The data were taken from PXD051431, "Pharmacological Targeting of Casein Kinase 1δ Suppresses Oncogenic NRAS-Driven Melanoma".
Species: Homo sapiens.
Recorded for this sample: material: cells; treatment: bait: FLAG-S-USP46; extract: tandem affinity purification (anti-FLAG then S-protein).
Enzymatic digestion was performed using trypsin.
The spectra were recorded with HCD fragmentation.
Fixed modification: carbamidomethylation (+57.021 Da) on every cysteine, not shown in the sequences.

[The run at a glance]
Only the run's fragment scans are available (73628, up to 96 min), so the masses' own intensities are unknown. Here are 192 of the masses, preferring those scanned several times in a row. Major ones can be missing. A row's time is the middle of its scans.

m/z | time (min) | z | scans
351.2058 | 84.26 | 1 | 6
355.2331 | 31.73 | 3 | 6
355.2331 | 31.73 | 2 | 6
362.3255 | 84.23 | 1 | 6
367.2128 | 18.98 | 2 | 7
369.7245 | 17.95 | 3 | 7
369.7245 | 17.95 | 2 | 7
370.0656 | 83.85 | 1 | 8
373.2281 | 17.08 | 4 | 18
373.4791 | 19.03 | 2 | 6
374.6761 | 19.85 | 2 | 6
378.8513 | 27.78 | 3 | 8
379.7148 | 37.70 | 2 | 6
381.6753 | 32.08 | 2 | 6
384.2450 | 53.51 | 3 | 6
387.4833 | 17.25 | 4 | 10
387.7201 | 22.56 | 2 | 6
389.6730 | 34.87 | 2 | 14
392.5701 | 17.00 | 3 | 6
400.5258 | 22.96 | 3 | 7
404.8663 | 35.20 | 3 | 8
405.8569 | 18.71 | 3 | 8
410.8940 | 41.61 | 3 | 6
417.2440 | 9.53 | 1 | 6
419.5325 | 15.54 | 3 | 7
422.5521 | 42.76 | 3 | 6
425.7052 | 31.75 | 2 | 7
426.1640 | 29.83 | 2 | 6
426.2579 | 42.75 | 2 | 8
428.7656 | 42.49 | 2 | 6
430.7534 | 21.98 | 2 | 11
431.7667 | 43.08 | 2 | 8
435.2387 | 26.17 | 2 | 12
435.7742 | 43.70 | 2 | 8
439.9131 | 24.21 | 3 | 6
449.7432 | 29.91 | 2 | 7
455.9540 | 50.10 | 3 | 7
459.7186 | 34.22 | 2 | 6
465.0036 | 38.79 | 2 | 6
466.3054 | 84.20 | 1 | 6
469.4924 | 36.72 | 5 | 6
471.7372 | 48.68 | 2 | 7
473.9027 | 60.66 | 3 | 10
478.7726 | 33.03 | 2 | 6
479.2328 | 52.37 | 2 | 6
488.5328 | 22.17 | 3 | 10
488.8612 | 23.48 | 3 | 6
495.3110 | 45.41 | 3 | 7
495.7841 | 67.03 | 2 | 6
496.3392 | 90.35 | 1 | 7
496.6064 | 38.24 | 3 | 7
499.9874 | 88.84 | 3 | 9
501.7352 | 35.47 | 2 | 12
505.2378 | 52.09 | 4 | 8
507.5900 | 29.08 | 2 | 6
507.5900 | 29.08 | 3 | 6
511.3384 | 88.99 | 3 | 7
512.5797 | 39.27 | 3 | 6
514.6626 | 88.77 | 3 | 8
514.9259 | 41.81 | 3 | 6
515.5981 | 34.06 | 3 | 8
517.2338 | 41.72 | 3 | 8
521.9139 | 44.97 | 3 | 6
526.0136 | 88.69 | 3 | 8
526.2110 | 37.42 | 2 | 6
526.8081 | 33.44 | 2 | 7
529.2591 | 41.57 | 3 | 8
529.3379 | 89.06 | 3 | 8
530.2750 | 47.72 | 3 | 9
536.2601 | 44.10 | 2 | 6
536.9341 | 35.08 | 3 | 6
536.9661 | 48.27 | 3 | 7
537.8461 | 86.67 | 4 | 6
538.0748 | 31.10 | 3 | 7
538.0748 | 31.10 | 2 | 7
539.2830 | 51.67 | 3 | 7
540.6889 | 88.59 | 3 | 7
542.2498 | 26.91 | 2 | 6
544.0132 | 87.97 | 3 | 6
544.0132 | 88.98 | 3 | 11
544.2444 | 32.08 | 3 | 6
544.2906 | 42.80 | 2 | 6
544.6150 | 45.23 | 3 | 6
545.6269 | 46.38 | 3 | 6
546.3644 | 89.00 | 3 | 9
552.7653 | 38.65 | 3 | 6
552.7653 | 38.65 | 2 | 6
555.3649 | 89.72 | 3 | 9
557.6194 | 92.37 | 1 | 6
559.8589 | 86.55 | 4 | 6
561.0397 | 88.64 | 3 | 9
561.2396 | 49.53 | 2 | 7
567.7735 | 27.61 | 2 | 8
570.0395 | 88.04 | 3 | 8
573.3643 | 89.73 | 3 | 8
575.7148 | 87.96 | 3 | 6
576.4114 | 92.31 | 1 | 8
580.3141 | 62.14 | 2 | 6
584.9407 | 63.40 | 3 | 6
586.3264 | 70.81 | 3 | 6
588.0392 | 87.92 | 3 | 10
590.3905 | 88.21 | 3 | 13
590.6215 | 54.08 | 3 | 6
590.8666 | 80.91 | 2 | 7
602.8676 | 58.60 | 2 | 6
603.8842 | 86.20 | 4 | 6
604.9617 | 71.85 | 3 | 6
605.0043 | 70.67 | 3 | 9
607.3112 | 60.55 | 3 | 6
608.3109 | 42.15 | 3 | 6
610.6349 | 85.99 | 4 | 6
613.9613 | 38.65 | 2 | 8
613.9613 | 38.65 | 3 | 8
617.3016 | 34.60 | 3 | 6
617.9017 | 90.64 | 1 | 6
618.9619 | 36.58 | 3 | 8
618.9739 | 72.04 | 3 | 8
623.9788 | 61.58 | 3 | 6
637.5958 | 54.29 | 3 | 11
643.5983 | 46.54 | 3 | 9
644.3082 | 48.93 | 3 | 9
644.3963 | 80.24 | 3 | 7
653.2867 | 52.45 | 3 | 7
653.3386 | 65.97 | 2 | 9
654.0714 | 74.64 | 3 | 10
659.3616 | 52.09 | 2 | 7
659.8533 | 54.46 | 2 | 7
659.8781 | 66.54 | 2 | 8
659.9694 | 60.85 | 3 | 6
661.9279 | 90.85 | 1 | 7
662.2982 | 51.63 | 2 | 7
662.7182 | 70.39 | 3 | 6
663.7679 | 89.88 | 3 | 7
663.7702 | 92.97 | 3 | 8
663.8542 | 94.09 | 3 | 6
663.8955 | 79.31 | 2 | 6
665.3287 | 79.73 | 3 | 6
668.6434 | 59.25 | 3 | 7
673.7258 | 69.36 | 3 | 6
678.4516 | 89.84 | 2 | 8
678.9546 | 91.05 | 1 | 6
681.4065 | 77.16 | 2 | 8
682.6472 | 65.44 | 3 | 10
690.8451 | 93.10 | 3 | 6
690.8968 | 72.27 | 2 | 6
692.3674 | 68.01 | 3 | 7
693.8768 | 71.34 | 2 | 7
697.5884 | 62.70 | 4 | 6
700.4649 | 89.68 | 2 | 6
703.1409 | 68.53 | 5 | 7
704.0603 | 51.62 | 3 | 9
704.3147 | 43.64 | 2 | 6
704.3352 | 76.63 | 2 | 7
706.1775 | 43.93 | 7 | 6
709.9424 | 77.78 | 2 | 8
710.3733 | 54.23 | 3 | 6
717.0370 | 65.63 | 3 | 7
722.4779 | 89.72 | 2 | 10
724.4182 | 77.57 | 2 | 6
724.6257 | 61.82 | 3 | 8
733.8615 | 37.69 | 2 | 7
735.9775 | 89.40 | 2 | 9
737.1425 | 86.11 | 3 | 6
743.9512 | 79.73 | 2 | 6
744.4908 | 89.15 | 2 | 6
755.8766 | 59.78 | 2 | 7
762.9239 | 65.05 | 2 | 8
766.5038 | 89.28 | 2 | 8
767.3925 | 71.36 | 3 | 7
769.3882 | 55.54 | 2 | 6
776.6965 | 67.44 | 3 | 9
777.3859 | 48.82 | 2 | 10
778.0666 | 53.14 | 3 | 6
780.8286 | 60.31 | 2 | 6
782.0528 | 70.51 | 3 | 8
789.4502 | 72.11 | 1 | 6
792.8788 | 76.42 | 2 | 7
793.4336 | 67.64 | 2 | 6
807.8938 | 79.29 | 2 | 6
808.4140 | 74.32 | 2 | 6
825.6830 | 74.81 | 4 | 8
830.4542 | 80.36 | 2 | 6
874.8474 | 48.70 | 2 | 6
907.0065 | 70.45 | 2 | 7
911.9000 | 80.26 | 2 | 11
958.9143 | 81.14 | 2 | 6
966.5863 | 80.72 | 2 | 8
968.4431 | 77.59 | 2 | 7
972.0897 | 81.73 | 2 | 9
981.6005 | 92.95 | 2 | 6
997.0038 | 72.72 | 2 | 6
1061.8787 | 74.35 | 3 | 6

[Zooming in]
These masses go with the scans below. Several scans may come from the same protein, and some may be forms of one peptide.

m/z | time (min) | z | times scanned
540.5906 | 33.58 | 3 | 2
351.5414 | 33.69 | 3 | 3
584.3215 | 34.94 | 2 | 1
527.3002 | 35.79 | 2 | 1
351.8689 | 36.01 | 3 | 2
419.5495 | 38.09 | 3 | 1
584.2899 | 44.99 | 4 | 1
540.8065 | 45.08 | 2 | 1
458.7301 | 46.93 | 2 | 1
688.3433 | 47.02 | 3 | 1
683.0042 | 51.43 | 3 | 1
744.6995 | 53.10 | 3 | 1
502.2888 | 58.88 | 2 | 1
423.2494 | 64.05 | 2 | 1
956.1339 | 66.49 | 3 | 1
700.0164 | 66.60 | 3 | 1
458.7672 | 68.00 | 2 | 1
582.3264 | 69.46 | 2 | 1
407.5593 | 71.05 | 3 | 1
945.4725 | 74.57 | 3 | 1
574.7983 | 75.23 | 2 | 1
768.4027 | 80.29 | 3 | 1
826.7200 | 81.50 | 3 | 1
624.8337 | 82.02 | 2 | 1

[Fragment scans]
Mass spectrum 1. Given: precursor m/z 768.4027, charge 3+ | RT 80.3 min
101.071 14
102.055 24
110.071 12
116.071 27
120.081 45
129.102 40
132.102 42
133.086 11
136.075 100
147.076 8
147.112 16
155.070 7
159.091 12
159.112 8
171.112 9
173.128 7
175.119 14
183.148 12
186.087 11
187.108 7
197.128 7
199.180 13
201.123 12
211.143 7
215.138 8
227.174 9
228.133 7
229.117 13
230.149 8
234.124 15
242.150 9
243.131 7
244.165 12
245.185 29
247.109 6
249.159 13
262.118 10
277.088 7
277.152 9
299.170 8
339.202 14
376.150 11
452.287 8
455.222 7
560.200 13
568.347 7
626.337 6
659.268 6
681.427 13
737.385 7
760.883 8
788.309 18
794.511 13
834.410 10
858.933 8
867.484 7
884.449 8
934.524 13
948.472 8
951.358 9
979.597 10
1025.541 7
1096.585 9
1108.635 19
Peak assignments: y1 (132.102), y2 (245.185), b2 (230.149), b5 (568.347), b6 (681.427), b7 (794.511), b9 (979.597), b10 (1108.635), b15^2 (834.410), b17^2 (948.472), y2-H2O (227.174), internal LGQ (299.170), internal PIQ (339.202), internal EM[Oxidation]V (376.150), internal PIQI (452.287), internal PDAEM[Oxidation] (560.200), internal PDAEM[Oxidation]V (659.268), imm. Q (101.071), imm. E (102.055), imm. Y (136.075)
Candidates, best first:
  KTPIQILGQEPDAEM[Oxidation]VEYLI [firm]

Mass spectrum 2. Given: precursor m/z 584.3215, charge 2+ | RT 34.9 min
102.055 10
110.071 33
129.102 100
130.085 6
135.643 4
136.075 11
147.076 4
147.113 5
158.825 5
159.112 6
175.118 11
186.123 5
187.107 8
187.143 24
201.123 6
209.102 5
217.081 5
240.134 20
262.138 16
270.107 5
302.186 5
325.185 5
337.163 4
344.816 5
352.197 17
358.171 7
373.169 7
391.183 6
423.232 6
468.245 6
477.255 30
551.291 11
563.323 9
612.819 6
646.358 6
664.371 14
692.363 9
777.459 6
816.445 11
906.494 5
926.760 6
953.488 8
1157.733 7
Peak assignments: y2 (262.138), y3 (391.183), y7 (816.445), y8 (953.488), y8^2 (477.255), b3 (352.197), b4 (423.232), b5 (551.291), b6 (664.371), b7 (777.459), b8 (906.494), y3-H2O (373.169), y8-H2O^2 (468.245), b6-H2O (646.358), a2 (187.143), internal HA (209.102), imm. E (102.055), imm. H (110.071)
Candidates, best first:
  TLHAQIIEKD [firm]

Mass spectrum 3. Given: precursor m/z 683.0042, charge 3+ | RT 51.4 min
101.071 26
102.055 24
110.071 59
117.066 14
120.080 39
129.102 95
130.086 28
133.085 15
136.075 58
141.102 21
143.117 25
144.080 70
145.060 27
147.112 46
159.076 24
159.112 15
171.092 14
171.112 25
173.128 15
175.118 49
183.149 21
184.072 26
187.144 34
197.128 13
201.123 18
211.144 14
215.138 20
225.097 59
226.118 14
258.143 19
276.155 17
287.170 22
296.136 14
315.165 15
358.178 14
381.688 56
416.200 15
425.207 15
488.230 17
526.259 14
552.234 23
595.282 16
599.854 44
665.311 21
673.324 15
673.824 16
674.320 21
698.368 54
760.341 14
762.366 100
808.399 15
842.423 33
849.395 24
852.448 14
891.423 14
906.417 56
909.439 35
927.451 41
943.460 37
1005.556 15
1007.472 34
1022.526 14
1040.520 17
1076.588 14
Peak assignments: y1 (147.112), y2 (276.155), y4 (552.234), y5 (665.311), y6 (762.366), y6^2 (381.688), y7 (849.395), y7^2 (425.207), y8 (906.417), y9 (1007.472), b2 (145.060), b4 (315.165), b10 (927.451), b11 (1040.520), y1-H2O (129.102), y1-NH3 (130.086), y2-H2O (258.143), y6-CH4SO (698.368), y7-H2O^2 (416.200), y8-CH4SO (842.423), y18-NH3^2 (943.460), b3-H2O (184.072), b9-H2O (808.399), b10-H2O (909.439), b11-H2O (1022.526), a2 (117.066), a4 (287.170), internal GL-CO (143.117), internal TG (159.076), internal GL (171.112), internal LS-CO (173.128), internal PI-CO (183.149), internal TL-CO (187.144), internal TL-H2O (197.128), internal LS (201.123), internal PI (211.144), internal TL (215.138), internal SH (225.097), internal PIM[Oxidation] (358.178), imm. E (102.055), imm. H (110.071)
Candidates, best first:
  GSGLLSHSSTLTGSPIM[Oxidation]EEK [firm]

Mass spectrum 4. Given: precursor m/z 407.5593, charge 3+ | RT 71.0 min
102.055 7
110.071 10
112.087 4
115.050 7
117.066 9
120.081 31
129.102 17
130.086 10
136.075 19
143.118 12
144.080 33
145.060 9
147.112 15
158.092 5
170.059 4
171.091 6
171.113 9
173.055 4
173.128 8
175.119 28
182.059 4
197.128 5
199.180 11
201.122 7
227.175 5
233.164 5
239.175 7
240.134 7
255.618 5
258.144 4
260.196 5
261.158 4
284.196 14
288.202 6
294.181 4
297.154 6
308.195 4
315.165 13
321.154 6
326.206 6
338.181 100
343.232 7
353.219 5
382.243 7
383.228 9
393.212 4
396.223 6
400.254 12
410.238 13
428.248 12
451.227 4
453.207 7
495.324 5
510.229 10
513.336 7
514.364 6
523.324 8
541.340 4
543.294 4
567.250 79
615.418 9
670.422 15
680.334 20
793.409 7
Peak assignments: y1 (175.119), y2 (338.181), y3 (453.207), y4 (510.229), y4^2 (255.618), y5 (567.250), y6 (680.334), b2 (145.060), b3 (258.144), b4 (315.165), b5 (428.248), y1-NH3 (158.092), y2-NH3 (321.154), b3-H2O (240.134), b4-H2O (297.154), b5-H2O (410.238), b6-H2O (523.324), a2 (117.066), a5 (400.254), internal GG (115.050), internal LG-CO (143.118), internal LG (171.113), internal GD (173.055), internal SL-CO (173.128), internal IL-CO (199.180), internal SL (201.122), internal IL (227.175), internal LGI (284.196), imm. R-NH3 (112.087), imm. Y (136.075)
Candidates, best first:
  GSLGILLGGDYR [firm]

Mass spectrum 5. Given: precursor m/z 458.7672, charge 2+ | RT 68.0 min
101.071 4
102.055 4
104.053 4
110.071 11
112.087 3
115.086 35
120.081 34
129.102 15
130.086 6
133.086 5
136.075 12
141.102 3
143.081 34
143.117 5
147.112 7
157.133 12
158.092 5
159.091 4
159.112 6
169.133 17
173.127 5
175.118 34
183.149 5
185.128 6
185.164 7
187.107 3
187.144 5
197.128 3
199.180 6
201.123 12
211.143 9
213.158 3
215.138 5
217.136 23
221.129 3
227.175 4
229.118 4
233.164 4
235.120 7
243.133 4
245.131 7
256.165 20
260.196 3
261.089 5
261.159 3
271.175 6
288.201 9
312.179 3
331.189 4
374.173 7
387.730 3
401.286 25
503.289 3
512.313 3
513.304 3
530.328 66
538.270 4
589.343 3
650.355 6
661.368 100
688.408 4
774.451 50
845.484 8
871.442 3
Peak assignments: y1 (175.118), y2 (288.201), y3 (401.286), y4 (530.328), y5 (661.368), y5^2 (331.189), y6 (774.451), y6^2 (387.730), y7 (845.484), b2 (143.081), b3 (256.165), y1-NH3 (158.092), y2-NH3 (271.175), y4-H2O (512.313), y4-NH3 (513.304), a2 (115.086), internal AL-CO (157.133), internal AL (185.128), internal LL-CO (199.180), internal EL-CO (215.138), internal LM-CO (217.136), internal LL (227.175), internal EL (243.133), internal LM (245.131), internal ME (261.089), internal LME (374.173), imm. E (102.055), imm. M (104.053), imm. R-NH3 (112.087)
Candidates, best first:
  AALMELLR [firm]

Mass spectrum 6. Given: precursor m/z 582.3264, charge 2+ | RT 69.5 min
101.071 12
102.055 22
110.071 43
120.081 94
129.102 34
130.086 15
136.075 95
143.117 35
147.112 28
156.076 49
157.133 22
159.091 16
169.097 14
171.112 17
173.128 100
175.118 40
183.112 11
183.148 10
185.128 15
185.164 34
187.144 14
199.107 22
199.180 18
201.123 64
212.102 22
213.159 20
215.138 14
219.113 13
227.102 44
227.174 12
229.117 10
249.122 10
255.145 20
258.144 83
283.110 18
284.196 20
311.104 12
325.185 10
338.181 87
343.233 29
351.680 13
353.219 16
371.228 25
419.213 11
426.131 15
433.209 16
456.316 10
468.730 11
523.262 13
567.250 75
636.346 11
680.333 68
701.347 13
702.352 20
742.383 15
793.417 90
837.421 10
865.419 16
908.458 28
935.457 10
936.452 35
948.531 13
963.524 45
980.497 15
Relative to scan 4, this peptide measures about 57.02 Da lighter. The peaks in common include that scan's y1, y2, y5 and y6. Shifted by that mass: that scan's b3 to 201.123 (b2 here), b4 to 258.144 (b3 here), b5 to 371.228 (b4 here).
Peak assignments: y1 (175.118), y2 (338.181), y5 (567.250), y6 (680.333), y7 (793.417), y9 (963.524), b2 (201.123), b3 (258.144), b4 (371.228), b2-H2O (183.112), b4-H2O (353.219), a2 (173.128), a4 (343.233), internal LG-CO (143.117), internal LG (171.112), internal IL-CO (199.180), internal IL (227.174), internal LGI (284.196), imm. Y (136.075)
Candidates, best first:
  SLGILLGGDYR [firm]

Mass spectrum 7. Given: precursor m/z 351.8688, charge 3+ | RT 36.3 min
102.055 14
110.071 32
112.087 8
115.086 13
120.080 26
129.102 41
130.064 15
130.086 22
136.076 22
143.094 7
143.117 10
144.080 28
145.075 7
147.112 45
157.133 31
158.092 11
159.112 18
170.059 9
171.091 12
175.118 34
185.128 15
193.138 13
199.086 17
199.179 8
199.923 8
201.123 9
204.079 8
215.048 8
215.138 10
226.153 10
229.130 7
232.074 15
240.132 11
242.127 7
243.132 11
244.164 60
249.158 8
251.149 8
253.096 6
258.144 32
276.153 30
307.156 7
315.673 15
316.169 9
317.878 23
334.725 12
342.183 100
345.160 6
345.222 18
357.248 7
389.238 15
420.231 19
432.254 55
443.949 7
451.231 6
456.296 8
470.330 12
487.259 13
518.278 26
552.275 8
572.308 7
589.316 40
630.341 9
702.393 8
Peak assignments: y1 (147.112), y2 (276.153), y3 (389.238), y6 (702.393), y7^2 (420.231), b2 (215.138), b5 (552.275), y1-H2O (129.102), y1-NH3 (130.086), y2-H2O (258.144), imm. E (102.055), imm. H (110.071)
Candidates, best first:
  TLHAQ[Deamidated]IIEK [good]

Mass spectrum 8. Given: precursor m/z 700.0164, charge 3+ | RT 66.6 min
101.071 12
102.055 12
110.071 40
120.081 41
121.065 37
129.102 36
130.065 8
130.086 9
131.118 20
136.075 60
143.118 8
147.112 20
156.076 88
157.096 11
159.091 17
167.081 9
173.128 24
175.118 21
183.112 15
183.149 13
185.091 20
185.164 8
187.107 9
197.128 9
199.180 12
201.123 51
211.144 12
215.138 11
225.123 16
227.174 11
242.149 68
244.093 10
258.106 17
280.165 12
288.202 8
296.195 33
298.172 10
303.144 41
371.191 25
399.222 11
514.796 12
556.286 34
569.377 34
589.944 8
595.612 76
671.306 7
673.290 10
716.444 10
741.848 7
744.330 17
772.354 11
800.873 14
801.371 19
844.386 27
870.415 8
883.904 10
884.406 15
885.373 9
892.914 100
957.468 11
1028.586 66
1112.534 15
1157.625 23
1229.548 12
Peak assignments: y1 (156.076), y2 (303.144), y5 (556.286), y6 (671.306), y7 (772.354), y10 (1112.534), y13^2 (744.330), y14^2 (800.873), y15^2 (844.386), y16^2 (892.914), y16^3 (595.612), b2 (201.123), y16-H2O^2 (883.904), y16-NH3^2 (884.406), b2-H2O (183.112), b3-H2O (296.195), a2 (173.128), internal PS-CO (157.096), internal PS-H2O (167.081), internal IP-CO (183.149), internal PS (185.091), internal PV (197.128), internal IP (211.144), internal LT (215.138), internal PSLT (399.222), imm. H (110.071), imm. F (120.081), y14^2 13C (801.371)
Candidates, best first:
  LSIPSLTCNPDKTDGPVFH [firm]

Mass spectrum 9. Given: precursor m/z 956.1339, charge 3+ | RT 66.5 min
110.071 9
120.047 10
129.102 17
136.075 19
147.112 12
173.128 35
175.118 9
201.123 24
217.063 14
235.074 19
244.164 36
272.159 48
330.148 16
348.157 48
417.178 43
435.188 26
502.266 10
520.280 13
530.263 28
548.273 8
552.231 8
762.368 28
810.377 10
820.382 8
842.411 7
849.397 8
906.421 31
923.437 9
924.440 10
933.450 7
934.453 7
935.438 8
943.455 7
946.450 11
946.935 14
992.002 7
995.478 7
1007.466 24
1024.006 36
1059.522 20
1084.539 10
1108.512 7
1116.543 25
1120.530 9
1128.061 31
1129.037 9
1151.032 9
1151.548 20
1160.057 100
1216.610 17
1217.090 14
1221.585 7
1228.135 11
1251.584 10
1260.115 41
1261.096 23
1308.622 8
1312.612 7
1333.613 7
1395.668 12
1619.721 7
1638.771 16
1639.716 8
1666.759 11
Relative to scan 3, this peptide measures about 819.39 Da heavier. The peaks in common include that scan's y1, y4, y6, y7, y8 and y9.
Peak assignments: y1 (147.112), y4 (552.231), y6 (762.368), y7 (849.397), y8 (906.421), y9 (1007.466), y11 (1221.585), y12 (1308.622), y13 (1395.668), y15^2 (810.377), y19^2 (995.478), y20^2 (1024.006), y21^2 (1059.522), y22^2 (1116.543), y23^2 (1160.057), y24^2 (1216.610), y25^2 (1260.115), y26^2 (1333.613), b2 (201.123), b3 (348.157), b4 (435.188), b5 (548.273), b8 (820.382), y1-H2O (129.102), y18-NH3^2 (943.455), y20-CH4SO^2 (992.002), y22-CH4SO^2 (1084.539), y23-CH4SO^2 (1128.061), y23-NH3^2 (1151.548), y25-NH3^2 (1251.584), b3-H2O (330.148), b4-H2O (417.178), b5-H2O (530.263), a2 (173.128), a5 (520.280), internal M[Oxidation]S-H2O (217.063), internal M[Oxidation]S (235.074), internal LTG (272.159), imm. H (110.071)
Candidates, best first:
  SLM[Oxidation]SISNAGSGLLSHSSTLTGSPIM[Oxidation]EEK [firm]

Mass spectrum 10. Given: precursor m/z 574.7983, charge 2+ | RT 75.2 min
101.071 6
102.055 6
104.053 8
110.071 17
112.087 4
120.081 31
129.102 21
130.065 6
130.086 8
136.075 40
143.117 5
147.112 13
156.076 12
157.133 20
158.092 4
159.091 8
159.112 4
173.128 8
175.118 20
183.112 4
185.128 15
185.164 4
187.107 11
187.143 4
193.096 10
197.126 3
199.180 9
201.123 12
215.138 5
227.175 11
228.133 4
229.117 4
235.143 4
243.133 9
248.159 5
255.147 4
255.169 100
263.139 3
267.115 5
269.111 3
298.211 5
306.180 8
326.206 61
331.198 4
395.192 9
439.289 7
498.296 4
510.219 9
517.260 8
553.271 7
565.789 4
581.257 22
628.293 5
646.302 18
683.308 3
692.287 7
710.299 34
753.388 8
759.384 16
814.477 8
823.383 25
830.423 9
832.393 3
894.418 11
Peak assignments: y1 (147.112), y2 (248.159), y3 (395.192), y4 (510.219), y5 (581.257), y6 (710.299), y7 (823.383), y8 (894.418), b2 (255.169), b3 (326.206), b4 (439.289), y1-H2O (129.102), y1-NH3 (130.086), y3-CH4SO (331.198), y5-CH4SO (517.260), y6-CH4SO (646.302), y6-H2O (692.287), y7-CH4SO (759.384), y8-CH4SO (830.423), a2 (227.175), a3 (298.211), prec-H2O^2 (565.789), internal LA-CO (157.133), internal LA (185.128), internal LE-CO (215.138), internal LE (243.133), imm. E (102.055), imm. M (104.053)
Candidates, best first:
  [Formyl]-ILALEADM[Oxidation]TK [good]

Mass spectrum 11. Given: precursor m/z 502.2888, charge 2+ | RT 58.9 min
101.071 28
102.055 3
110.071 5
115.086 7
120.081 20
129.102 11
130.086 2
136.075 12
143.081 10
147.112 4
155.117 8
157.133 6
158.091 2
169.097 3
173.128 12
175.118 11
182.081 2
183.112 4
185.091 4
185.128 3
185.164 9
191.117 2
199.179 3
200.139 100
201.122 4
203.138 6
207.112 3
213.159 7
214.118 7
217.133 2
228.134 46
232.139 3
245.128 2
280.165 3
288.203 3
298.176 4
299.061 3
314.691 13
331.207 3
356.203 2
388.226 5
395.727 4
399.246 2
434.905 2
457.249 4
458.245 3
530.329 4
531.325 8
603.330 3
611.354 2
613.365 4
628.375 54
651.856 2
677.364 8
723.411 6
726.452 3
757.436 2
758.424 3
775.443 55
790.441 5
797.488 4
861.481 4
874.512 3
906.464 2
Relative to scan 5, this peptide measures about 87.04 Da heavier. Recurring here: that scan's b2, y1, y2 and y4. Shifted by that mass: scan 5's y6 to 861.481 (y7 here).
Peak assignments: y1 (175.118), y2 (288.203), y4 (530.329), y5 (677.364), y6 (790.441), y6^2 (395.727), y7 (861.481), b2 (143.081), b3 (214.118), y1-NH3 (158.091), y5-CH4SO (613.365), y6-CH4SO (726.452), y7-CH4SO (797.488), y8-NH3^2 (458.245), a2 (115.086), imm. E (102.055)
Candidates, best first:
  AAALM[Oxidation]ELLR [fair]

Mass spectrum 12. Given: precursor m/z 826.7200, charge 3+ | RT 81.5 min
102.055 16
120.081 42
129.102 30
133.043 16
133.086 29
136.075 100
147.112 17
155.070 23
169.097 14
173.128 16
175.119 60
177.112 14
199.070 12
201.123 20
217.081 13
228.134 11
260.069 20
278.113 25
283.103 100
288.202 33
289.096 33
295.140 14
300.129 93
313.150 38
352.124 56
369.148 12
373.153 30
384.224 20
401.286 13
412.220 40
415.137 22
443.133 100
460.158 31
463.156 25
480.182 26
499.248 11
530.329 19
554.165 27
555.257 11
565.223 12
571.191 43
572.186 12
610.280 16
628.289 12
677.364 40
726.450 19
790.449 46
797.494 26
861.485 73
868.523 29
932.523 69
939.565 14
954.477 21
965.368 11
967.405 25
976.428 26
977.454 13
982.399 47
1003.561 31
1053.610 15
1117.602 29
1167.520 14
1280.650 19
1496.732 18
Compared with scan 5, this peptide measures about 1561.62 Da heavier. Shared peaks include that scan's y1, y2, y3 and y4.
Peak assignments: y1 (175.119), y2 (288.202), y3 (401.286), y4 (530.329), y5 (677.364), y6 (790.449), y7 (861.485), y8 (932.523), y9 (1003.561), y10 (1117.602), y13 (1496.732), y17^2 (954.477), b3 (283.103), b4 (443.133), b5 (571.191), b9 (982.399), y6-CH4SO (726.450), y8-CH4SO (868.523), y9-CH4SO (939.565), b5-NH3 (554.165), b9-NH3 (965.368), a4 (415.137), internal SE-H2O (199.070), internal SE (217.081), internal YN (278.113), internal CQ (289.096), internal PTN-H2O (295.140), internal PTN (313.150), internal PTNV (412.220), internal GNCQ (460.158), internal PTNVS (499.248), internal PTNVSE (628.289), imm. E (102.055), imm. C(cam) (133.043), imm. Y (136.075)
Candidates, best first:
  [Gln->pyro-Glu]-QGNCQPTNVSEYNAAALM[Oxidation]ELLR [firm]

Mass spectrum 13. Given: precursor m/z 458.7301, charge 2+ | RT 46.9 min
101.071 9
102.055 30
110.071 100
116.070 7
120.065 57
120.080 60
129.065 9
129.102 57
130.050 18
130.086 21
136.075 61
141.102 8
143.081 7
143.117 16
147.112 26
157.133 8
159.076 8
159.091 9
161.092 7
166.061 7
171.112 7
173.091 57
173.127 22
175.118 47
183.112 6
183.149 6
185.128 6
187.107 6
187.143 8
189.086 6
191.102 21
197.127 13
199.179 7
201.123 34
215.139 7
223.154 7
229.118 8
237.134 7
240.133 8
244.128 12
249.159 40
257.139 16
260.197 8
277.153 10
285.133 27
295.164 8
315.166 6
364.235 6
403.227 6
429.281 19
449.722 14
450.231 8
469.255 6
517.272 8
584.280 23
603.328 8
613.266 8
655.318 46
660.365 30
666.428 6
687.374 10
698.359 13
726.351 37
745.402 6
Peak assignments: y1 (120.065), y2 (191.102), b2 (285.133), b4 (469.255), b5 (584.280), b6 (655.318), b7 (726.351), y1-H2O (102.055), y2-H2O (173.091), y3-H2O (244.128), y4-H2O (315.166), a2 (257.139), a7 (698.359), prec-H2O^2 (449.722), internal AA (143.081), internal AL-CO (157.133), internal AL (185.128), internal LD-CO (201.123), internal LD (229.118), imm. H (110.071), imm. F (120.080)
Candidates, best first:
  HFALDAAAT [firm]

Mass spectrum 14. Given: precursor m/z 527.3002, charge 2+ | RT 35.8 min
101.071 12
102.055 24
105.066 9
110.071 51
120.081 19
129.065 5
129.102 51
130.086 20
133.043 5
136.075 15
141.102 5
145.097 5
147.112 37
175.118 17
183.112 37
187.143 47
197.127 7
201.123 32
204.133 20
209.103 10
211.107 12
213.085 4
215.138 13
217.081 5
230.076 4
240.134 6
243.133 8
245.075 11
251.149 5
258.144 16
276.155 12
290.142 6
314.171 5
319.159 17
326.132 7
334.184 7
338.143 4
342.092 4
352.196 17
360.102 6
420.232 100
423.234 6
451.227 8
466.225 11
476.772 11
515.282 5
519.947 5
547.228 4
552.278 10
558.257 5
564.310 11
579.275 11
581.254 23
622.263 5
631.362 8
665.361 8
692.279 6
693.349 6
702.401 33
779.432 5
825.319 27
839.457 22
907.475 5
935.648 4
The same neutral mass as scan 7, at another charge and at about the same time. Shared peaks include that scan's b2, b5, y1, y2, y6 and y7^2.
Peak assignments: y1 (147.112), y2 (276.155), y5 (631.362), y6 (702.401), y7 (839.457), y7^2 (420.232), y8^2 (476.772), b2 (215.138), b3 (352.196), b4 (423.234), b5 (552.278), b6 (665.361), b8 (907.475), y1-H2O (129.102), y1-NH3 (130.086), y2-H2O (258.144), b2-H2O (197.127), b3-H2O (334.184), a2 (187.143), internal HA (209.103), internal Q[Deamidated]I (243.133), internal LH (251.149), internal AQ[Deamidated]I (314.171), internal HAQ[Deamidated] (338.143), internal LHAQ[Deamidated] (451.227), imm. E (102.055), imm. H (110.071)
Candidates, best first:
  TLHAQ[Deamidated]IIEK [firm]

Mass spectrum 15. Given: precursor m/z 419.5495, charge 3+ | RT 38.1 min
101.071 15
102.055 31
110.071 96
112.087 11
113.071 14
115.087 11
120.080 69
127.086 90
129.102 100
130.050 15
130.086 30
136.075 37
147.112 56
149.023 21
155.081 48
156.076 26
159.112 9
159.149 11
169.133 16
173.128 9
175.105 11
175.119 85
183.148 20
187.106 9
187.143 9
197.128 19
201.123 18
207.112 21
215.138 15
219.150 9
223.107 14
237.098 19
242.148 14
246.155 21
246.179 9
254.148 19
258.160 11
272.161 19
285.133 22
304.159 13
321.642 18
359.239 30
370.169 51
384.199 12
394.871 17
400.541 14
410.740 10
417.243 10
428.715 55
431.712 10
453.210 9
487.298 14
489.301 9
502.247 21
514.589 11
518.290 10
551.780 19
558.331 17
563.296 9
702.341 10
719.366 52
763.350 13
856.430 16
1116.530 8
Peak assignments: y1 (175.119), y2 (304.159), y3 (417.243), y4 (518.290), y6 (719.366), y7 (856.430), y7^2 (428.715), y8^2 (502.247), y9^2 (551.780), y10^3 (400.541), b2 (155.081), b3 (254.148), y6-NH3 (702.341), a2 (127.086), internal VFH (384.199), imm. E (102.055), imm. H (110.071), imm. R-NH3 (112.087), imm. F (120.080)
Candidates, best first:
  GPVFHSNTLER [firm]

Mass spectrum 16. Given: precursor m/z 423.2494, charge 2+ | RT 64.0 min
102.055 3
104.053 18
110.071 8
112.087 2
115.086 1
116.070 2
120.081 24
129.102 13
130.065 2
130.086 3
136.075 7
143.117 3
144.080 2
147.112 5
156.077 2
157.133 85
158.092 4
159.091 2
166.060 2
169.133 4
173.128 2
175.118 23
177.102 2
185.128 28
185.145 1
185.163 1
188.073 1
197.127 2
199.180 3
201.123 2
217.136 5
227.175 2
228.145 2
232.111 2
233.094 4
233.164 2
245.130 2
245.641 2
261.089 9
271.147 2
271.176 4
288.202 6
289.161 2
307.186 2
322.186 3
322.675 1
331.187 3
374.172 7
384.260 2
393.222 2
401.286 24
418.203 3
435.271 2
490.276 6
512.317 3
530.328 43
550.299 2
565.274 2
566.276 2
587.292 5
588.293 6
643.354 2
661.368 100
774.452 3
Against scan 5, this peptide measures about 71.04 Da lighter. Shared peaks include scan 5's y1, y2, y3, y4, y5, y5^2 and y6. Shifted by that mass: that scan's b3 to 185.128 (b2 here).
Peak assignments: y1 (175.118), y2 (288.202), y3 (401.286), y4 (530.328), y5 (661.368), y5^2 (331.187), y6 (774.452), b2 (185.128), y1-NH3 (158.092), y2-NH3 (271.176), y3-NH3 (384.260), y4-H2O (512.317), y5-H2O (643.354), y5-H2O^2 (322.186), y5-NH3^2 (322.675), a2 (157.133), internal LL-CO (199.180), internal LM-CO (217.136), internal LL (227.175), internal ME-CO (233.094), internal LM (245.130), internal ME (261.089), internal LME (374.172), imm. E (102.055), imm. M (104.053), imm. R-NH3 (112.087)
Candidates, best first:
  ALMELLR [firm]

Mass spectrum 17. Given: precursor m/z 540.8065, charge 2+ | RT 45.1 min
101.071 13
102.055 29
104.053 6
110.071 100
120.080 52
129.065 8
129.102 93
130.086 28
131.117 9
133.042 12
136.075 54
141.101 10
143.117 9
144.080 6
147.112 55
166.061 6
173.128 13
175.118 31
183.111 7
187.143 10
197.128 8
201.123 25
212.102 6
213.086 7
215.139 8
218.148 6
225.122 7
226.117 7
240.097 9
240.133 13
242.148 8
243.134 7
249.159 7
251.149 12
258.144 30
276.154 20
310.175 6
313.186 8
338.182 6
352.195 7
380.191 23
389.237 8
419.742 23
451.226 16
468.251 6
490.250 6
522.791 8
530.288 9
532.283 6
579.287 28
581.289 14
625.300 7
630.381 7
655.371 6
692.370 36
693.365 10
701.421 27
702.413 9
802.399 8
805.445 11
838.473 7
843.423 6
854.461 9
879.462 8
Compared with scan 14, this peptide measures about 27.01 Da heavier. The peaks in common include scan 14's y1 and y2. Shifted by that mass: that scan's b5 to 579.287, b6 to 692.370.
Peak assignments: y1 (147.112), y2 (276.154), y3 (389.237), y5 (630.381), y6 (701.421), y7 (838.473), y7^2 (419.742), b2 (243.134), b3 (380.191), b4 (451.226), b4^2 (226.117), b5 (579.287), b6 (692.370), b7 (805.445), y1-H2O (129.102), y1-NH3 (130.086), y2-H2O (258.144), b2-H2O (225.122), a1 (102.055), a2 (215.139), a3 (352.195), internal QI (242.148), internal LH (251.149), internal AQI (313.186), imm. Q (101.071), imm. H (110.071)
Candidates, best first:
  [Formyl]-TLHAQIIEK [good]

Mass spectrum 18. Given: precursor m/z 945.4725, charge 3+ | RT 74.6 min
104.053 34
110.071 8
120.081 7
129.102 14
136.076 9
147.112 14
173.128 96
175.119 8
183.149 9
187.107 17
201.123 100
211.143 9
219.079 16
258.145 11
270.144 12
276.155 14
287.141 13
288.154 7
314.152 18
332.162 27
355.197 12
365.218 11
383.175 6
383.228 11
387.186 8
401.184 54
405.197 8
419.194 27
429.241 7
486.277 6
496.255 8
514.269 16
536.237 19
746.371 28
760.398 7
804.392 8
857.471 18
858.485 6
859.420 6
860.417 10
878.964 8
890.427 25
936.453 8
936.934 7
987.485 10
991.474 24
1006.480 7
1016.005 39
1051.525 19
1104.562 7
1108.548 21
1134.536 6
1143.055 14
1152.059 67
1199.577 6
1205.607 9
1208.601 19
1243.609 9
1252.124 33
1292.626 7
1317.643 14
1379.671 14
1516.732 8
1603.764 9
Against scan 9, this peptide measures about 31.98 Da lighter. The peaks in common include that scan's b2 and y1. Shifted by that mass, divided by the ion's charge: scan 9's y26^2 to 1317.643.
Peak assignments: y1 (147.112), y2 (276.155), y3 (405.197), y4 (536.237), y6 (746.371), y8 (890.427), y9 (991.474), y10 (1104.562), y11 (1205.607), y12 (1292.626), y13 (1379.671), y14 (1516.732), y15 (1603.764), y19^2 (987.485), y20^2 (1016.005), y21^2 (1051.525), y22^2 (1108.548), y23^2 (1152.059), y24^2 (1208.601), y25^2 (1252.124), y26^2 (1317.643), b2 (201.123), b3 (332.162), b4 (419.194), b8 (804.392), y1-H2O (129.102), y2-H2O (258.145), y3-H2O (387.186), y23-H2O^2 (1143.055), y25-NH3^2 (1243.609), b3-H2O (314.152), b4-H2O (401.184), b5-H2O (514.269), a2 (173.128), internal PI-CO (183.149), internal PI (211.143), internal MS (219.079), internal SIS-H2O (270.144), internal SIS (288.154), internal GSPI (355.197), imm. M (104.053), imm. H (110.071)
Candidates, best first:
  SLMSISNAGSGLLSHSSTLTGSPIMEEK [firm]

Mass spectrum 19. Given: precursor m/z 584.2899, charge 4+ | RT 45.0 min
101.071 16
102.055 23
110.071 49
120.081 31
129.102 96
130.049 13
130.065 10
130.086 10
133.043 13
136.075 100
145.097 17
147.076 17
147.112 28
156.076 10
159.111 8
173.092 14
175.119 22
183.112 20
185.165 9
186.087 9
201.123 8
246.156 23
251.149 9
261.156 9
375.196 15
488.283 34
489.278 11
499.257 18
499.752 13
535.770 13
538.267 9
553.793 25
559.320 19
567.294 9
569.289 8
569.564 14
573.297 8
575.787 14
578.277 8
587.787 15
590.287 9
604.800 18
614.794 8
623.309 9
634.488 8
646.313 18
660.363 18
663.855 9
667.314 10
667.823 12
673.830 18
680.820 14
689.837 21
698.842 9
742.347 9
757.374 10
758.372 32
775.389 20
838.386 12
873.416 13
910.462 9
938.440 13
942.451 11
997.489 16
Peak assignments: y1 (175.119), y2 (246.156), y3 (375.196), y4 (488.283), y5 (559.320), y6 (660.363), y7 (775.389), y8 (938.440), b5 (573.297), b8 (910.462), b9 (997.489), b9^2 (499.257), b11^2 (604.800), b13^2 (698.842), y7-H2O (757.374), y7-NH3 (758.372), b12-H2O^2 (646.313), b13-H2O^2 (689.837), internal TA-CO (145.097), internal TA (173.092), internal TV-H2O (183.112), internal TV (201.123), imm. E (102.055), imm. H (110.071), imm. Y (136.075)
Candidates, best first:
  RDTTVISHSPNTSYDTALEAR [firm]

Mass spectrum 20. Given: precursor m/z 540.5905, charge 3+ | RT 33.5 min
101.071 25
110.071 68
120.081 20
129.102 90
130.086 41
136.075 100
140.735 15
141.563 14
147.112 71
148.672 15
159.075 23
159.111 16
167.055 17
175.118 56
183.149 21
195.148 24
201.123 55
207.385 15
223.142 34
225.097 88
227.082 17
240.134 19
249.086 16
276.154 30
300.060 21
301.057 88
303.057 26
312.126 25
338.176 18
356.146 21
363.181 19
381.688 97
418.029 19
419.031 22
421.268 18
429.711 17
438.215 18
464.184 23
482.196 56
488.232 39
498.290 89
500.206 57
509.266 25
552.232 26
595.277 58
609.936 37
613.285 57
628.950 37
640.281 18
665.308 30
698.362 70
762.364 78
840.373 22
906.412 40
Relative to scan 3, this peptide measures about 427.24 Da lighter. The peaks in common include scan 3's y1, y2, y4, y5, y6, y6^2 and y8. Moved by the same mass: that scan's b10 to 500.206 (b5 here), b11 to 613.285 (b6 here).
Peak assignments: y1 (147.112), y2 (276.154), y4 (552.232), y5 (665.308), y6 (762.364), y6^2 (381.688), y8 (906.412), b2 (225.097), b3 (312.126), b5 (500.206), b6 (613.285), y1-H2O (129.102), y1-NH3 (130.086), y4-CH4SO (488.232), y6-CH4SO (698.362), b5-H2O (482.196), b6-H2O (595.277), b9-H2O (840.373), internal TG (159.075), imm. H (110.071)
Candidates, best first:
  SHSSTLTGSPIM[Oxidation]EEK [firm]

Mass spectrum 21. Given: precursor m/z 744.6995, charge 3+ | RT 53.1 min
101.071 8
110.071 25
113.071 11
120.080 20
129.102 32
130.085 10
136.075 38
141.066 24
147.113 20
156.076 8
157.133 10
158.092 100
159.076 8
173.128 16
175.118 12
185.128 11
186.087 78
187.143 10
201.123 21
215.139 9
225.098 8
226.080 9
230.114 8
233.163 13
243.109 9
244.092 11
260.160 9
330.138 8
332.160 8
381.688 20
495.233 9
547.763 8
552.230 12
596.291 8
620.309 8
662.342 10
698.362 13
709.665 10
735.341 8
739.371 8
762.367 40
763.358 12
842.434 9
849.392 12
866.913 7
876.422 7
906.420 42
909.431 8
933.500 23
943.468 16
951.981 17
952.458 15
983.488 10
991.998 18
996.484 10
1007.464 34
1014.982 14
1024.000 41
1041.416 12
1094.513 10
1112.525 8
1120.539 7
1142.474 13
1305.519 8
Compared with scan 3, the neutral mass is about 185.09 Da heavier. Recurring here: scan 3's y1, y4, y6, y6^2, y7, y8 and y9. Moved by the same mass: scan 3's b2 to 330.138 (b4 here), b10 to 1112.525 (b12 here).
Peak assignments: y1 (147.113), y4 (552.230), y6 (762.367), y6^2 (381.688), y7 (849.392), y8 (906.420), y9 (1007.464), y10 (1120.539), y16^2 (866.913), y18^2 (951.981), y20^2 (1024.000), b2 (186.087), b3 (243.109), b4 (330.138), b12 (1112.525), y1-H2O (129.102), y1-NH3 (130.085), y9-H2O^2 (495.233), y18-NH3^2 (943.468), y20-CH4SO^2 (991.998), y20-H2O^2 (1014.982), b3-H2O (225.098), b3-NH3 (226.080), b12-H2O (1094.513), b12-H2O^2 (547.763), a2 (158.092), internal TG-H2O (141.066), internal TG (159.076), internal LS-CO (173.128), internal TL-CO (187.143), internal LS (201.123), internal TL (215.139), imm. H (110.071)
Candidates, best first:
  NAGSGLLSHSSTLTGSPIM[Oxidation]EEK [firm]

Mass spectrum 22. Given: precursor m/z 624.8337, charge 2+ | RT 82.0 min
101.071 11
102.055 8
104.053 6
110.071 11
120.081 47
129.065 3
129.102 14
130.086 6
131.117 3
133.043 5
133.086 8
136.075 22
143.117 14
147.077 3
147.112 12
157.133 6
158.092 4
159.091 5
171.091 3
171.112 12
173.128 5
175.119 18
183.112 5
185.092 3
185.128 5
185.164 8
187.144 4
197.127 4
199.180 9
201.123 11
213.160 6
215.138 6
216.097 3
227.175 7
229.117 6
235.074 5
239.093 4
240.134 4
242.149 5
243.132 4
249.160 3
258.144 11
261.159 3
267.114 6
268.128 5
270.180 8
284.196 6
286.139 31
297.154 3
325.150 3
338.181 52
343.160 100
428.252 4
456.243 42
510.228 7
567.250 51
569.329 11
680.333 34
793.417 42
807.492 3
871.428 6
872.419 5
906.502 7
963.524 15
Against scan 4, this peptide measures about 28.00 Da heavier. Shared peaks include that scan's y1, y2, y4, y5 and y6. Shifted by that mass: scan 4's b3 to 286.139, b4 to 343.160, b5 to 456.243.
Peak assignments: y1 (175.119), y2 (338.181), y4 (510.228), y5 (567.250), y6 (680.333), y7 (793.417), y8 (906.502), y9 (963.524), b3 (286.139), b4 (343.160), b5 (456.243), b6 (569.329), y1-NH3 (158.092), b3-H2O (268.128), b4-H2O (325.150), a3 (258.144), a5 (428.252), internal LG-CO (143.117), internal LG (171.112), internal SL-CO (173.128), internal SL-H2O (183.112), internal IL-CO (199.180), internal SL (201.123), internal IL (227.175), internal LGI (284.196), imm. Y (136.075)
Candidates, best first:
  [Formyl]-GSLGILLGGDYR [good]

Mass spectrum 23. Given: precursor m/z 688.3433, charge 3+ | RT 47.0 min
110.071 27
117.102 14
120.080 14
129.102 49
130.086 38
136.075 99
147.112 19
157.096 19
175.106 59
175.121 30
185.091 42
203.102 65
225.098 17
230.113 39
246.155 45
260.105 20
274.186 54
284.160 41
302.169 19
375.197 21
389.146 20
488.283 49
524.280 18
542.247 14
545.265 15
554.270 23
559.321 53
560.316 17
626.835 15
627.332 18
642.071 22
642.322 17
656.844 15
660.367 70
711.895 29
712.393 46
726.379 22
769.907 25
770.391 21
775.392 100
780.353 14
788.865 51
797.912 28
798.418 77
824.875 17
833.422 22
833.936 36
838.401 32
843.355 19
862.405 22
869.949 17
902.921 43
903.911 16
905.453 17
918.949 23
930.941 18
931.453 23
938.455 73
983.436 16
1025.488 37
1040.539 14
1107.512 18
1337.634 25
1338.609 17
Against scan 19, this peptide measures about 271.12 Da lighter. Shared peaks include that scan's y1, y2, y3, y4, y5, y6, y7 and y8. Moved by the same mass: scan 19's b5 to 302.169 (b3 here), b9 to 726.379 (b7 here).
Peak assignments: y1 (175.121), y2 (246.155), y3 (375.197), y4 (488.283), y5 (559.321), y6 (660.367), y7 (775.392), y8 (938.455), y9 (1025.488), y12 (1337.634), y15^2 (824.875), y17^2 (930.941), b2 (203.102), b3 (302.169), b7 (726.379), b2-H2O (185.091), b3-H2O (284.160), b11-H2O^2 (554.270), a2 (175.106), internal SH (225.098), imm. H (110.071), imm. Y (136.075)
Candidates, best first:
  TTVISHSPNTSYDTALEAR [firm]

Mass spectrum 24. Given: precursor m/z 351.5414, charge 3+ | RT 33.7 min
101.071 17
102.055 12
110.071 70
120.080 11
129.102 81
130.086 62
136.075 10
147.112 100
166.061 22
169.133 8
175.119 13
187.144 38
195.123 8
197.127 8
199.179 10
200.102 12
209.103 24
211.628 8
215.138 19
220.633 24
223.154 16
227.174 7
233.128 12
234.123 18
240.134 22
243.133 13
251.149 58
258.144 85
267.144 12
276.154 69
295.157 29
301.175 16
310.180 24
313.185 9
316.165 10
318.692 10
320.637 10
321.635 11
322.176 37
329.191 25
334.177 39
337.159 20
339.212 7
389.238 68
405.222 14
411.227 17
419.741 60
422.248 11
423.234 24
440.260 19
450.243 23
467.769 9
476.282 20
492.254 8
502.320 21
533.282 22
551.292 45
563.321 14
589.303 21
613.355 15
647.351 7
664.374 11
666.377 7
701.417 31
Relative to scan 7, this peptide measures about 0.98 Da lighter. Recurring here: that scan's b2, y1, y2 and y3. Moved by the same mass, divided by the ion's charge: that scan's b5 to 551.292, y6 to 701.417, y7^2 to 419.741.
Peak assignments: y1 (147.112), y2 (276.154), y3 (389.238), y3^2 (195.123), y4 (502.320), y6 (701.417), y7^2 (419.741), y8^2 (476.282), b2 (215.138), b4 (423.234), b5 (551.292), b6 (664.374), y1-H2O (129.102), y1-NH3 (130.086), y2-H2O (258.144), y5-NH3 (613.355), y7-NH3^2 (411.227), y8-NH3^2 (467.769), b2-H2O (197.127), b4-H2O (405.222), b5-H2O (533.282), b5-H2O^2 (267.144), b6-NH3 (647.351), a2 (187.144), internal II-CO (199.179), internal AQ (200.102), internal HA (209.103), internal LH-CO (223.154), internal II (227.174), internal IE (243.133), internal LH (251.149), internal AQI (313.185), internal HAQ (337.159), internal LHAQ (450.243), imm. Q (101.071), imm. E (102.055), imm. H (110.071)
Candidates, best first:
  TLHAQIIEK [firm]

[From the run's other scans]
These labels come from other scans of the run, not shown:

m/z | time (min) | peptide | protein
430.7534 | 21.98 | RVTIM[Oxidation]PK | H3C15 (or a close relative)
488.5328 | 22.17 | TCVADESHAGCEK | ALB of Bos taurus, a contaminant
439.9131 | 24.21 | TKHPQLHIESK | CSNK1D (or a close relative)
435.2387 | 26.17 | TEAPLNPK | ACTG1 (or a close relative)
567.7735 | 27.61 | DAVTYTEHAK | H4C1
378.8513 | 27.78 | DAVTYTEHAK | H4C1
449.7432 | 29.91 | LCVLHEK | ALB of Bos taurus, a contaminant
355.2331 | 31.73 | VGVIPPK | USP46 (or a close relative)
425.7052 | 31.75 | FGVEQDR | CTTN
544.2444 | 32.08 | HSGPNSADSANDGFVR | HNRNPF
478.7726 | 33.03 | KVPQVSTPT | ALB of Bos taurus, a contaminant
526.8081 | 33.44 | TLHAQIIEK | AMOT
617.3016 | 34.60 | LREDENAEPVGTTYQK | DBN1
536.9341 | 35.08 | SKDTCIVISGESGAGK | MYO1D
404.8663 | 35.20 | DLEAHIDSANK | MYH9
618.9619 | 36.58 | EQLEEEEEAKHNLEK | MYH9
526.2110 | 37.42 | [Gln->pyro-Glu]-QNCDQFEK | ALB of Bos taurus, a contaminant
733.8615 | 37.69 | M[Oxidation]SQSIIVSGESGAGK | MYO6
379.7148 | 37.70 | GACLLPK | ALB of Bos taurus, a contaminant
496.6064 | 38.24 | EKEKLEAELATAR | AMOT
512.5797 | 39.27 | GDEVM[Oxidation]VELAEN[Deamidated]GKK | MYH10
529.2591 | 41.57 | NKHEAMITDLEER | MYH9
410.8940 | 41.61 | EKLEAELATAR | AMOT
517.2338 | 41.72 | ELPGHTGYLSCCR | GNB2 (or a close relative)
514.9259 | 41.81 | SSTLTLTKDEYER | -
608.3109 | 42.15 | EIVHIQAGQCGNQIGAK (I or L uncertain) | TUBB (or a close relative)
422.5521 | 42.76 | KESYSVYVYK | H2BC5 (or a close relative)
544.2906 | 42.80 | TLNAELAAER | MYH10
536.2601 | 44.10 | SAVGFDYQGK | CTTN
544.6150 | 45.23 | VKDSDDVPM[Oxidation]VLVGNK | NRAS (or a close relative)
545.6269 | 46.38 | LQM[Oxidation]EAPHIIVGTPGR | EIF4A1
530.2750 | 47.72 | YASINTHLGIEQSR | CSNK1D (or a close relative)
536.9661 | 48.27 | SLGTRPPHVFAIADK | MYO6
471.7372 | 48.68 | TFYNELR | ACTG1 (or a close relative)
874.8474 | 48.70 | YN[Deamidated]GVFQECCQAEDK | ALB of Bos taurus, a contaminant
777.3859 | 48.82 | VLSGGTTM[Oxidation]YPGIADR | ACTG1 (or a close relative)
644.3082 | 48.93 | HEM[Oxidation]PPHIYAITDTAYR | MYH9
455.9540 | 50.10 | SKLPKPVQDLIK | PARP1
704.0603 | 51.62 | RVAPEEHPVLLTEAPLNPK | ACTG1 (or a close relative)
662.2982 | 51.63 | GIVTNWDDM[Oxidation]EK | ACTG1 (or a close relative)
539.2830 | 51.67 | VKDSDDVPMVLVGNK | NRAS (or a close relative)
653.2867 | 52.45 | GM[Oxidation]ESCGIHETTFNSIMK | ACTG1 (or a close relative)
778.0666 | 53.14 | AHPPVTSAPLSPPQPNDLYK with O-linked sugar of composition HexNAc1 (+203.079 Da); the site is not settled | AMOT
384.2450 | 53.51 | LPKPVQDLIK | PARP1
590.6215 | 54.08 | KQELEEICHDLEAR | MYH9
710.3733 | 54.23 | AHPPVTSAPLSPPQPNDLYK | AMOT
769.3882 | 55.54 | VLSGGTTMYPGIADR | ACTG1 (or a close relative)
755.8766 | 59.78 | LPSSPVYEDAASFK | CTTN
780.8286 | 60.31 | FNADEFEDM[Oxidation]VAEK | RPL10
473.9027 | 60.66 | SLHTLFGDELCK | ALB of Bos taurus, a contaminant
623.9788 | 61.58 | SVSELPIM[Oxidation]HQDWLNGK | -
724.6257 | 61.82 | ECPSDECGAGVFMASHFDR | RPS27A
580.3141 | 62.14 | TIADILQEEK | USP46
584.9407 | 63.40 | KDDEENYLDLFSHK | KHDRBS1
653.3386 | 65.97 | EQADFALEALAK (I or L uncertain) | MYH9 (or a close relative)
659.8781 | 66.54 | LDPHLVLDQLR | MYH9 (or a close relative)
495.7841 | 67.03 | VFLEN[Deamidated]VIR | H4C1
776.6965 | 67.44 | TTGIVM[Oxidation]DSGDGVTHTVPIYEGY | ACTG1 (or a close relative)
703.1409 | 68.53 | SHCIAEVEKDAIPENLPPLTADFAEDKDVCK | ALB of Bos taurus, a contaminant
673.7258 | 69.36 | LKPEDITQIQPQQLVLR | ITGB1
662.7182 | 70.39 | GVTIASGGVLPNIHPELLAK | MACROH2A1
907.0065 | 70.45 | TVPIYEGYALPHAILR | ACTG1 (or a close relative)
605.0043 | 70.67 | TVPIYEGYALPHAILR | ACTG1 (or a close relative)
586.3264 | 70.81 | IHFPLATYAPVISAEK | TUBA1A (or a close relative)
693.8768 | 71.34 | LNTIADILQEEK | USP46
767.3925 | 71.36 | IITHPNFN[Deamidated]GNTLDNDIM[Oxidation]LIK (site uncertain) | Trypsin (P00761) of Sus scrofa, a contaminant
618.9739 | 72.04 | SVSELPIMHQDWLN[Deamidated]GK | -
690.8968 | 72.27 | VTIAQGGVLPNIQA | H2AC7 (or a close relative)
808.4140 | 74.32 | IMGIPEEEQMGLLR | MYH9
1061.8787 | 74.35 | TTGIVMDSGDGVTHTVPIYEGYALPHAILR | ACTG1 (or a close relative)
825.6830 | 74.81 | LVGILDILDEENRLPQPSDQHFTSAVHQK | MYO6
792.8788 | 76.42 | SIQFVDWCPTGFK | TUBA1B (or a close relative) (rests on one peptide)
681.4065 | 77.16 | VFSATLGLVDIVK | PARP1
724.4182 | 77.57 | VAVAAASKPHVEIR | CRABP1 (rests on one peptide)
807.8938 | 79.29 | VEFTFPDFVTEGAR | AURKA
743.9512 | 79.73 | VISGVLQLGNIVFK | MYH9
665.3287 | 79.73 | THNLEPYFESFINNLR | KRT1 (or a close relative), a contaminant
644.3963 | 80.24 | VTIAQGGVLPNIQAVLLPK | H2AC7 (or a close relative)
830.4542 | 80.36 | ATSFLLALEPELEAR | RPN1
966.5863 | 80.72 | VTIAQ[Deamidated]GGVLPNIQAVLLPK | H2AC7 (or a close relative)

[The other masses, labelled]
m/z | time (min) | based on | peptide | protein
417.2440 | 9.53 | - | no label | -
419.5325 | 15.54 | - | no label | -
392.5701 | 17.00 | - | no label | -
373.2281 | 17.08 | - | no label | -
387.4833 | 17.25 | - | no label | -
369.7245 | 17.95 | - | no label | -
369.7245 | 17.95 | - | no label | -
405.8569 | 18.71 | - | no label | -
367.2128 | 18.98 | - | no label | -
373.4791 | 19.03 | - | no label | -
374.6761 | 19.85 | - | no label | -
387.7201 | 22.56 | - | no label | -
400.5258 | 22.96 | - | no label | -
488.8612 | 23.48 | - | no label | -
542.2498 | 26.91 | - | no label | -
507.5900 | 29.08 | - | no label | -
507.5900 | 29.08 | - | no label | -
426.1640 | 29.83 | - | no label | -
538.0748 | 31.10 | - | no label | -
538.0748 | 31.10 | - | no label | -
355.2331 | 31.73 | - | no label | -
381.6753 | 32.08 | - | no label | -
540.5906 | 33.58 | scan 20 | SHSSTLTGSPIM[Oxidation]EEK | AMOT
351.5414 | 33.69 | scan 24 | TLHAQIIEK | AMOT
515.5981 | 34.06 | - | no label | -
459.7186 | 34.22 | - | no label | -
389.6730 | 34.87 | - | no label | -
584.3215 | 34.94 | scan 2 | TLHAQIIEKD | AMOT
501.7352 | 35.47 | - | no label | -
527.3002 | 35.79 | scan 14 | TLHAQ[Deamidated]IIEK | AMOT
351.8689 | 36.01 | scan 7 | TLHAQ[Deamidated]IIEK | AMOT
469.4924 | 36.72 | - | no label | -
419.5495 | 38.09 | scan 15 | GPVFHSNTLER | AMOT
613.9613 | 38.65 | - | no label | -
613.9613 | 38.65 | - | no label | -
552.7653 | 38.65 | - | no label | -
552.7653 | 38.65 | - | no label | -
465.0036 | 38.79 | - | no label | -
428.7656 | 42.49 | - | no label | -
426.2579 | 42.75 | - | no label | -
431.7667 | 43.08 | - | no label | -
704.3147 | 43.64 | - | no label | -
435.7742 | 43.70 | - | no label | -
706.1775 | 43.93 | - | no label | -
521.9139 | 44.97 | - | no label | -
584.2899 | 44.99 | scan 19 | RDTTVISHSPNTSYDTALEAR | AMOT
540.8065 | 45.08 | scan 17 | [Formyl]-TLHAQIIEK | AMOT
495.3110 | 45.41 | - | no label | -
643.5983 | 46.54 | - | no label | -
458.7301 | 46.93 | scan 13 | HFALDAAAT | AMOT
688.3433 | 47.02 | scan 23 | TTVISHSPNTSYDTALEAR | AMOT
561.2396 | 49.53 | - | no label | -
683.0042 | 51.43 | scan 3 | GSGLLSHSSTLTGSPIM[Oxidation]EEK | AMOT
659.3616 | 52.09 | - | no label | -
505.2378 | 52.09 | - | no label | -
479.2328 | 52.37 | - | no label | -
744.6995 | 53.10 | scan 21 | NAGSGLLSHSSTLTGSPIM[Oxidation]EEK | AMOT
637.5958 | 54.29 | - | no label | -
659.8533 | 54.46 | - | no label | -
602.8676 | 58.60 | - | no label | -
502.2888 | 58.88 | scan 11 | AAALM[Oxidation]ELLR (uncertain) | AMOT, if the peptide is right
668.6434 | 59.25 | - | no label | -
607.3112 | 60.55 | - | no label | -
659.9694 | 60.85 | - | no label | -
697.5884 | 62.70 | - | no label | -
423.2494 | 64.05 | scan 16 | ALMELLR | AMOT
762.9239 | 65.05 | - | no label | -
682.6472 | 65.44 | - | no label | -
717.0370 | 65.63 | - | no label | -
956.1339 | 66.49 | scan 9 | SLM[Oxidation]SISNAGSGLLSHSSTLTGSPIM[Oxidation]EEK | AMOT
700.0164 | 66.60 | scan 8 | LSIPSLTCNPDKTDGPVFH | AMOT
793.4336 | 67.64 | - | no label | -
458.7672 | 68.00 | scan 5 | AALMELLR | AMOT
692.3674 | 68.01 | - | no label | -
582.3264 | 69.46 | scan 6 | SLGILLGGDYR | AMOT
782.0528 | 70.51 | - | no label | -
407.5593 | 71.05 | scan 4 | GSLGILLGGDYR | AMOT
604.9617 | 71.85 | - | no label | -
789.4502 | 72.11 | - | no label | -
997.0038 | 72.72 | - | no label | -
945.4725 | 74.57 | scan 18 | SLMSISNAGSGLLSHSSTLTGSPIMEEK | AMOT
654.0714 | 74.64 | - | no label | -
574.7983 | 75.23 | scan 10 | [Formyl]-ILALEADM[Oxidation]TK | AMOT (or a close relative)
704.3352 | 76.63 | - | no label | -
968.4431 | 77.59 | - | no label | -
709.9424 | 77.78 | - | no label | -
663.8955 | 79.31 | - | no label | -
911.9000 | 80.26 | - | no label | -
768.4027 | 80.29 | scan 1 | KTPIQILGQEPDAEM[Oxidation]VEYLI | AMOT
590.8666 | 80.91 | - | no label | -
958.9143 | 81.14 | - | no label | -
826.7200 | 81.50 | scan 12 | [Gln->pyro-Glu]-QGNCQPTNVSEYNAAALM[Oxidation]ELLR | AMOT
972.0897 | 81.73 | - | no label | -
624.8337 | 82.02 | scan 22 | [Formyl]-GSLGILLGGDYR | AMOT
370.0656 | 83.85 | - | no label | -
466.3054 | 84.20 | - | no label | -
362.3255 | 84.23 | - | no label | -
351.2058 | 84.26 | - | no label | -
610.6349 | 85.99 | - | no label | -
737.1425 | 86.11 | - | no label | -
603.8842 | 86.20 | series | likely a PEG-type polymer or detergent, one of a series 44.026 Da apart in neutral mass | -
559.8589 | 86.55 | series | likely a PEG-type polymer or detergent, one of a series 44.026 Da apart in neutral mass | -
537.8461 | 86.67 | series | likely a PEG-type polymer or detergent, one of a series 44.026 Da apart in neutral mass | -
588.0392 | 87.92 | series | likely a PEG-type polymer or detergent, one of a series 44.026 Da apart in neutral mass | -
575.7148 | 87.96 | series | likely a PEG-type polymer or detergent, one of a series 44.026 Da apart in neutral mass | -
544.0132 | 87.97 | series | likely a PEG-type polymer or detergent, one of a series 44.026 Da apart in neutral mass | -
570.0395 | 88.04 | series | likely a PEG-type polymer or detergent, one of a series 44.026 Da apart in neutral mass | -
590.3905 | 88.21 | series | likely a PEG-type polymer or detergent, one of a series 44.026 Da apart in neutral mass | -
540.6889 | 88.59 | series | likely a PEG-type polymer or detergent, one of a series 44.026 Da apart in neutral mass | -
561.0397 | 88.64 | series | likely a PEG-type polymer or detergent, one of a series 44.026 Da apart in neutral mass | -
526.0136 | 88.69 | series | likely a PEG-type polymer or detergent, one of a series 44.026 Da apart in neutral mass | -
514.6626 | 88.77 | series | likely a PEG-type polymer or detergent, one of a series 44.026 Da apart in neutral mass | -
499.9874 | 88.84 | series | likely a PEG-type polymer or detergent, one of a series 44.026 Da apart in neutral mass | -
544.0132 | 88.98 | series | likely a PEG-type polymer or detergent, one of a series 44.026 Da apart in neutral mass | -
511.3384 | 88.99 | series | likely a PEG-type polymer or detergent, one of a series 44.026 Da apart in neutral mass | -
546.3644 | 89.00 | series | likely a PEG-type polymer or detergent, one of a series 44.026 Da apart in neutral mass | -
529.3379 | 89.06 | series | likely a PEG-type polymer or detergent, one of a series 44.026 Da apart in neutral mass | -
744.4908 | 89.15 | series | likely a PEG-type polymer or detergent, one of a series 44.026 Da apart in neutral mass | -
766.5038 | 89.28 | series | likely a PEG-type polymer or detergent, one of a series 44.026 Da apart in neutral mass | -
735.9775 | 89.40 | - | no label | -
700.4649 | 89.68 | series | likely a PEG-type polymer or detergent, one of a series 44.026 Da apart in neutral mass | -
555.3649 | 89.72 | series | likely a PEG-type polymer or detergent, one of a series 44.026 Da apart in neutral mass | -
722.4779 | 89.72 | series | likely a PEG-type polymer or detergent, one of a series 44.026 Da apart in neutral mass | -
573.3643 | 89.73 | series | likely a PEG-type polymer or detergent, one of a series 44.026 Da apart in neutral mass | -
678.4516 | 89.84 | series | likely a PEG-type polymer or detergent, one of a series 44.026 Da apart in neutral mass | -
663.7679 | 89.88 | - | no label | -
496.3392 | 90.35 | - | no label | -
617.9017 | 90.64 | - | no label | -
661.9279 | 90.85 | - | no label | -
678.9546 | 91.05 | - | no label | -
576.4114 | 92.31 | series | likely a PEG-type polymer or detergent, one of a series 44.026 Da apart in neutral mass | -
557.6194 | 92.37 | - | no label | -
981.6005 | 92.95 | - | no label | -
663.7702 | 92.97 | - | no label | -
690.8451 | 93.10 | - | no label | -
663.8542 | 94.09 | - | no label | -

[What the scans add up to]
- Scans 1, 2, 3, 4, 5, 6, 7, 8, 9, 10, 12, 13, 14, 15, 16, 17, 18, 19, 20, 21, 22, 23 and 24: 18 peptides of Angiomotin (AMOT, Q4VCS5). These scans cover residues 644-665, 671-680, 693-701, 706-726, 750-759, 787-814, 822-833 and 1040-1084 of its 1084 residues. 1 of the peptides could also come from a close relative. Scan 11 may belong here too.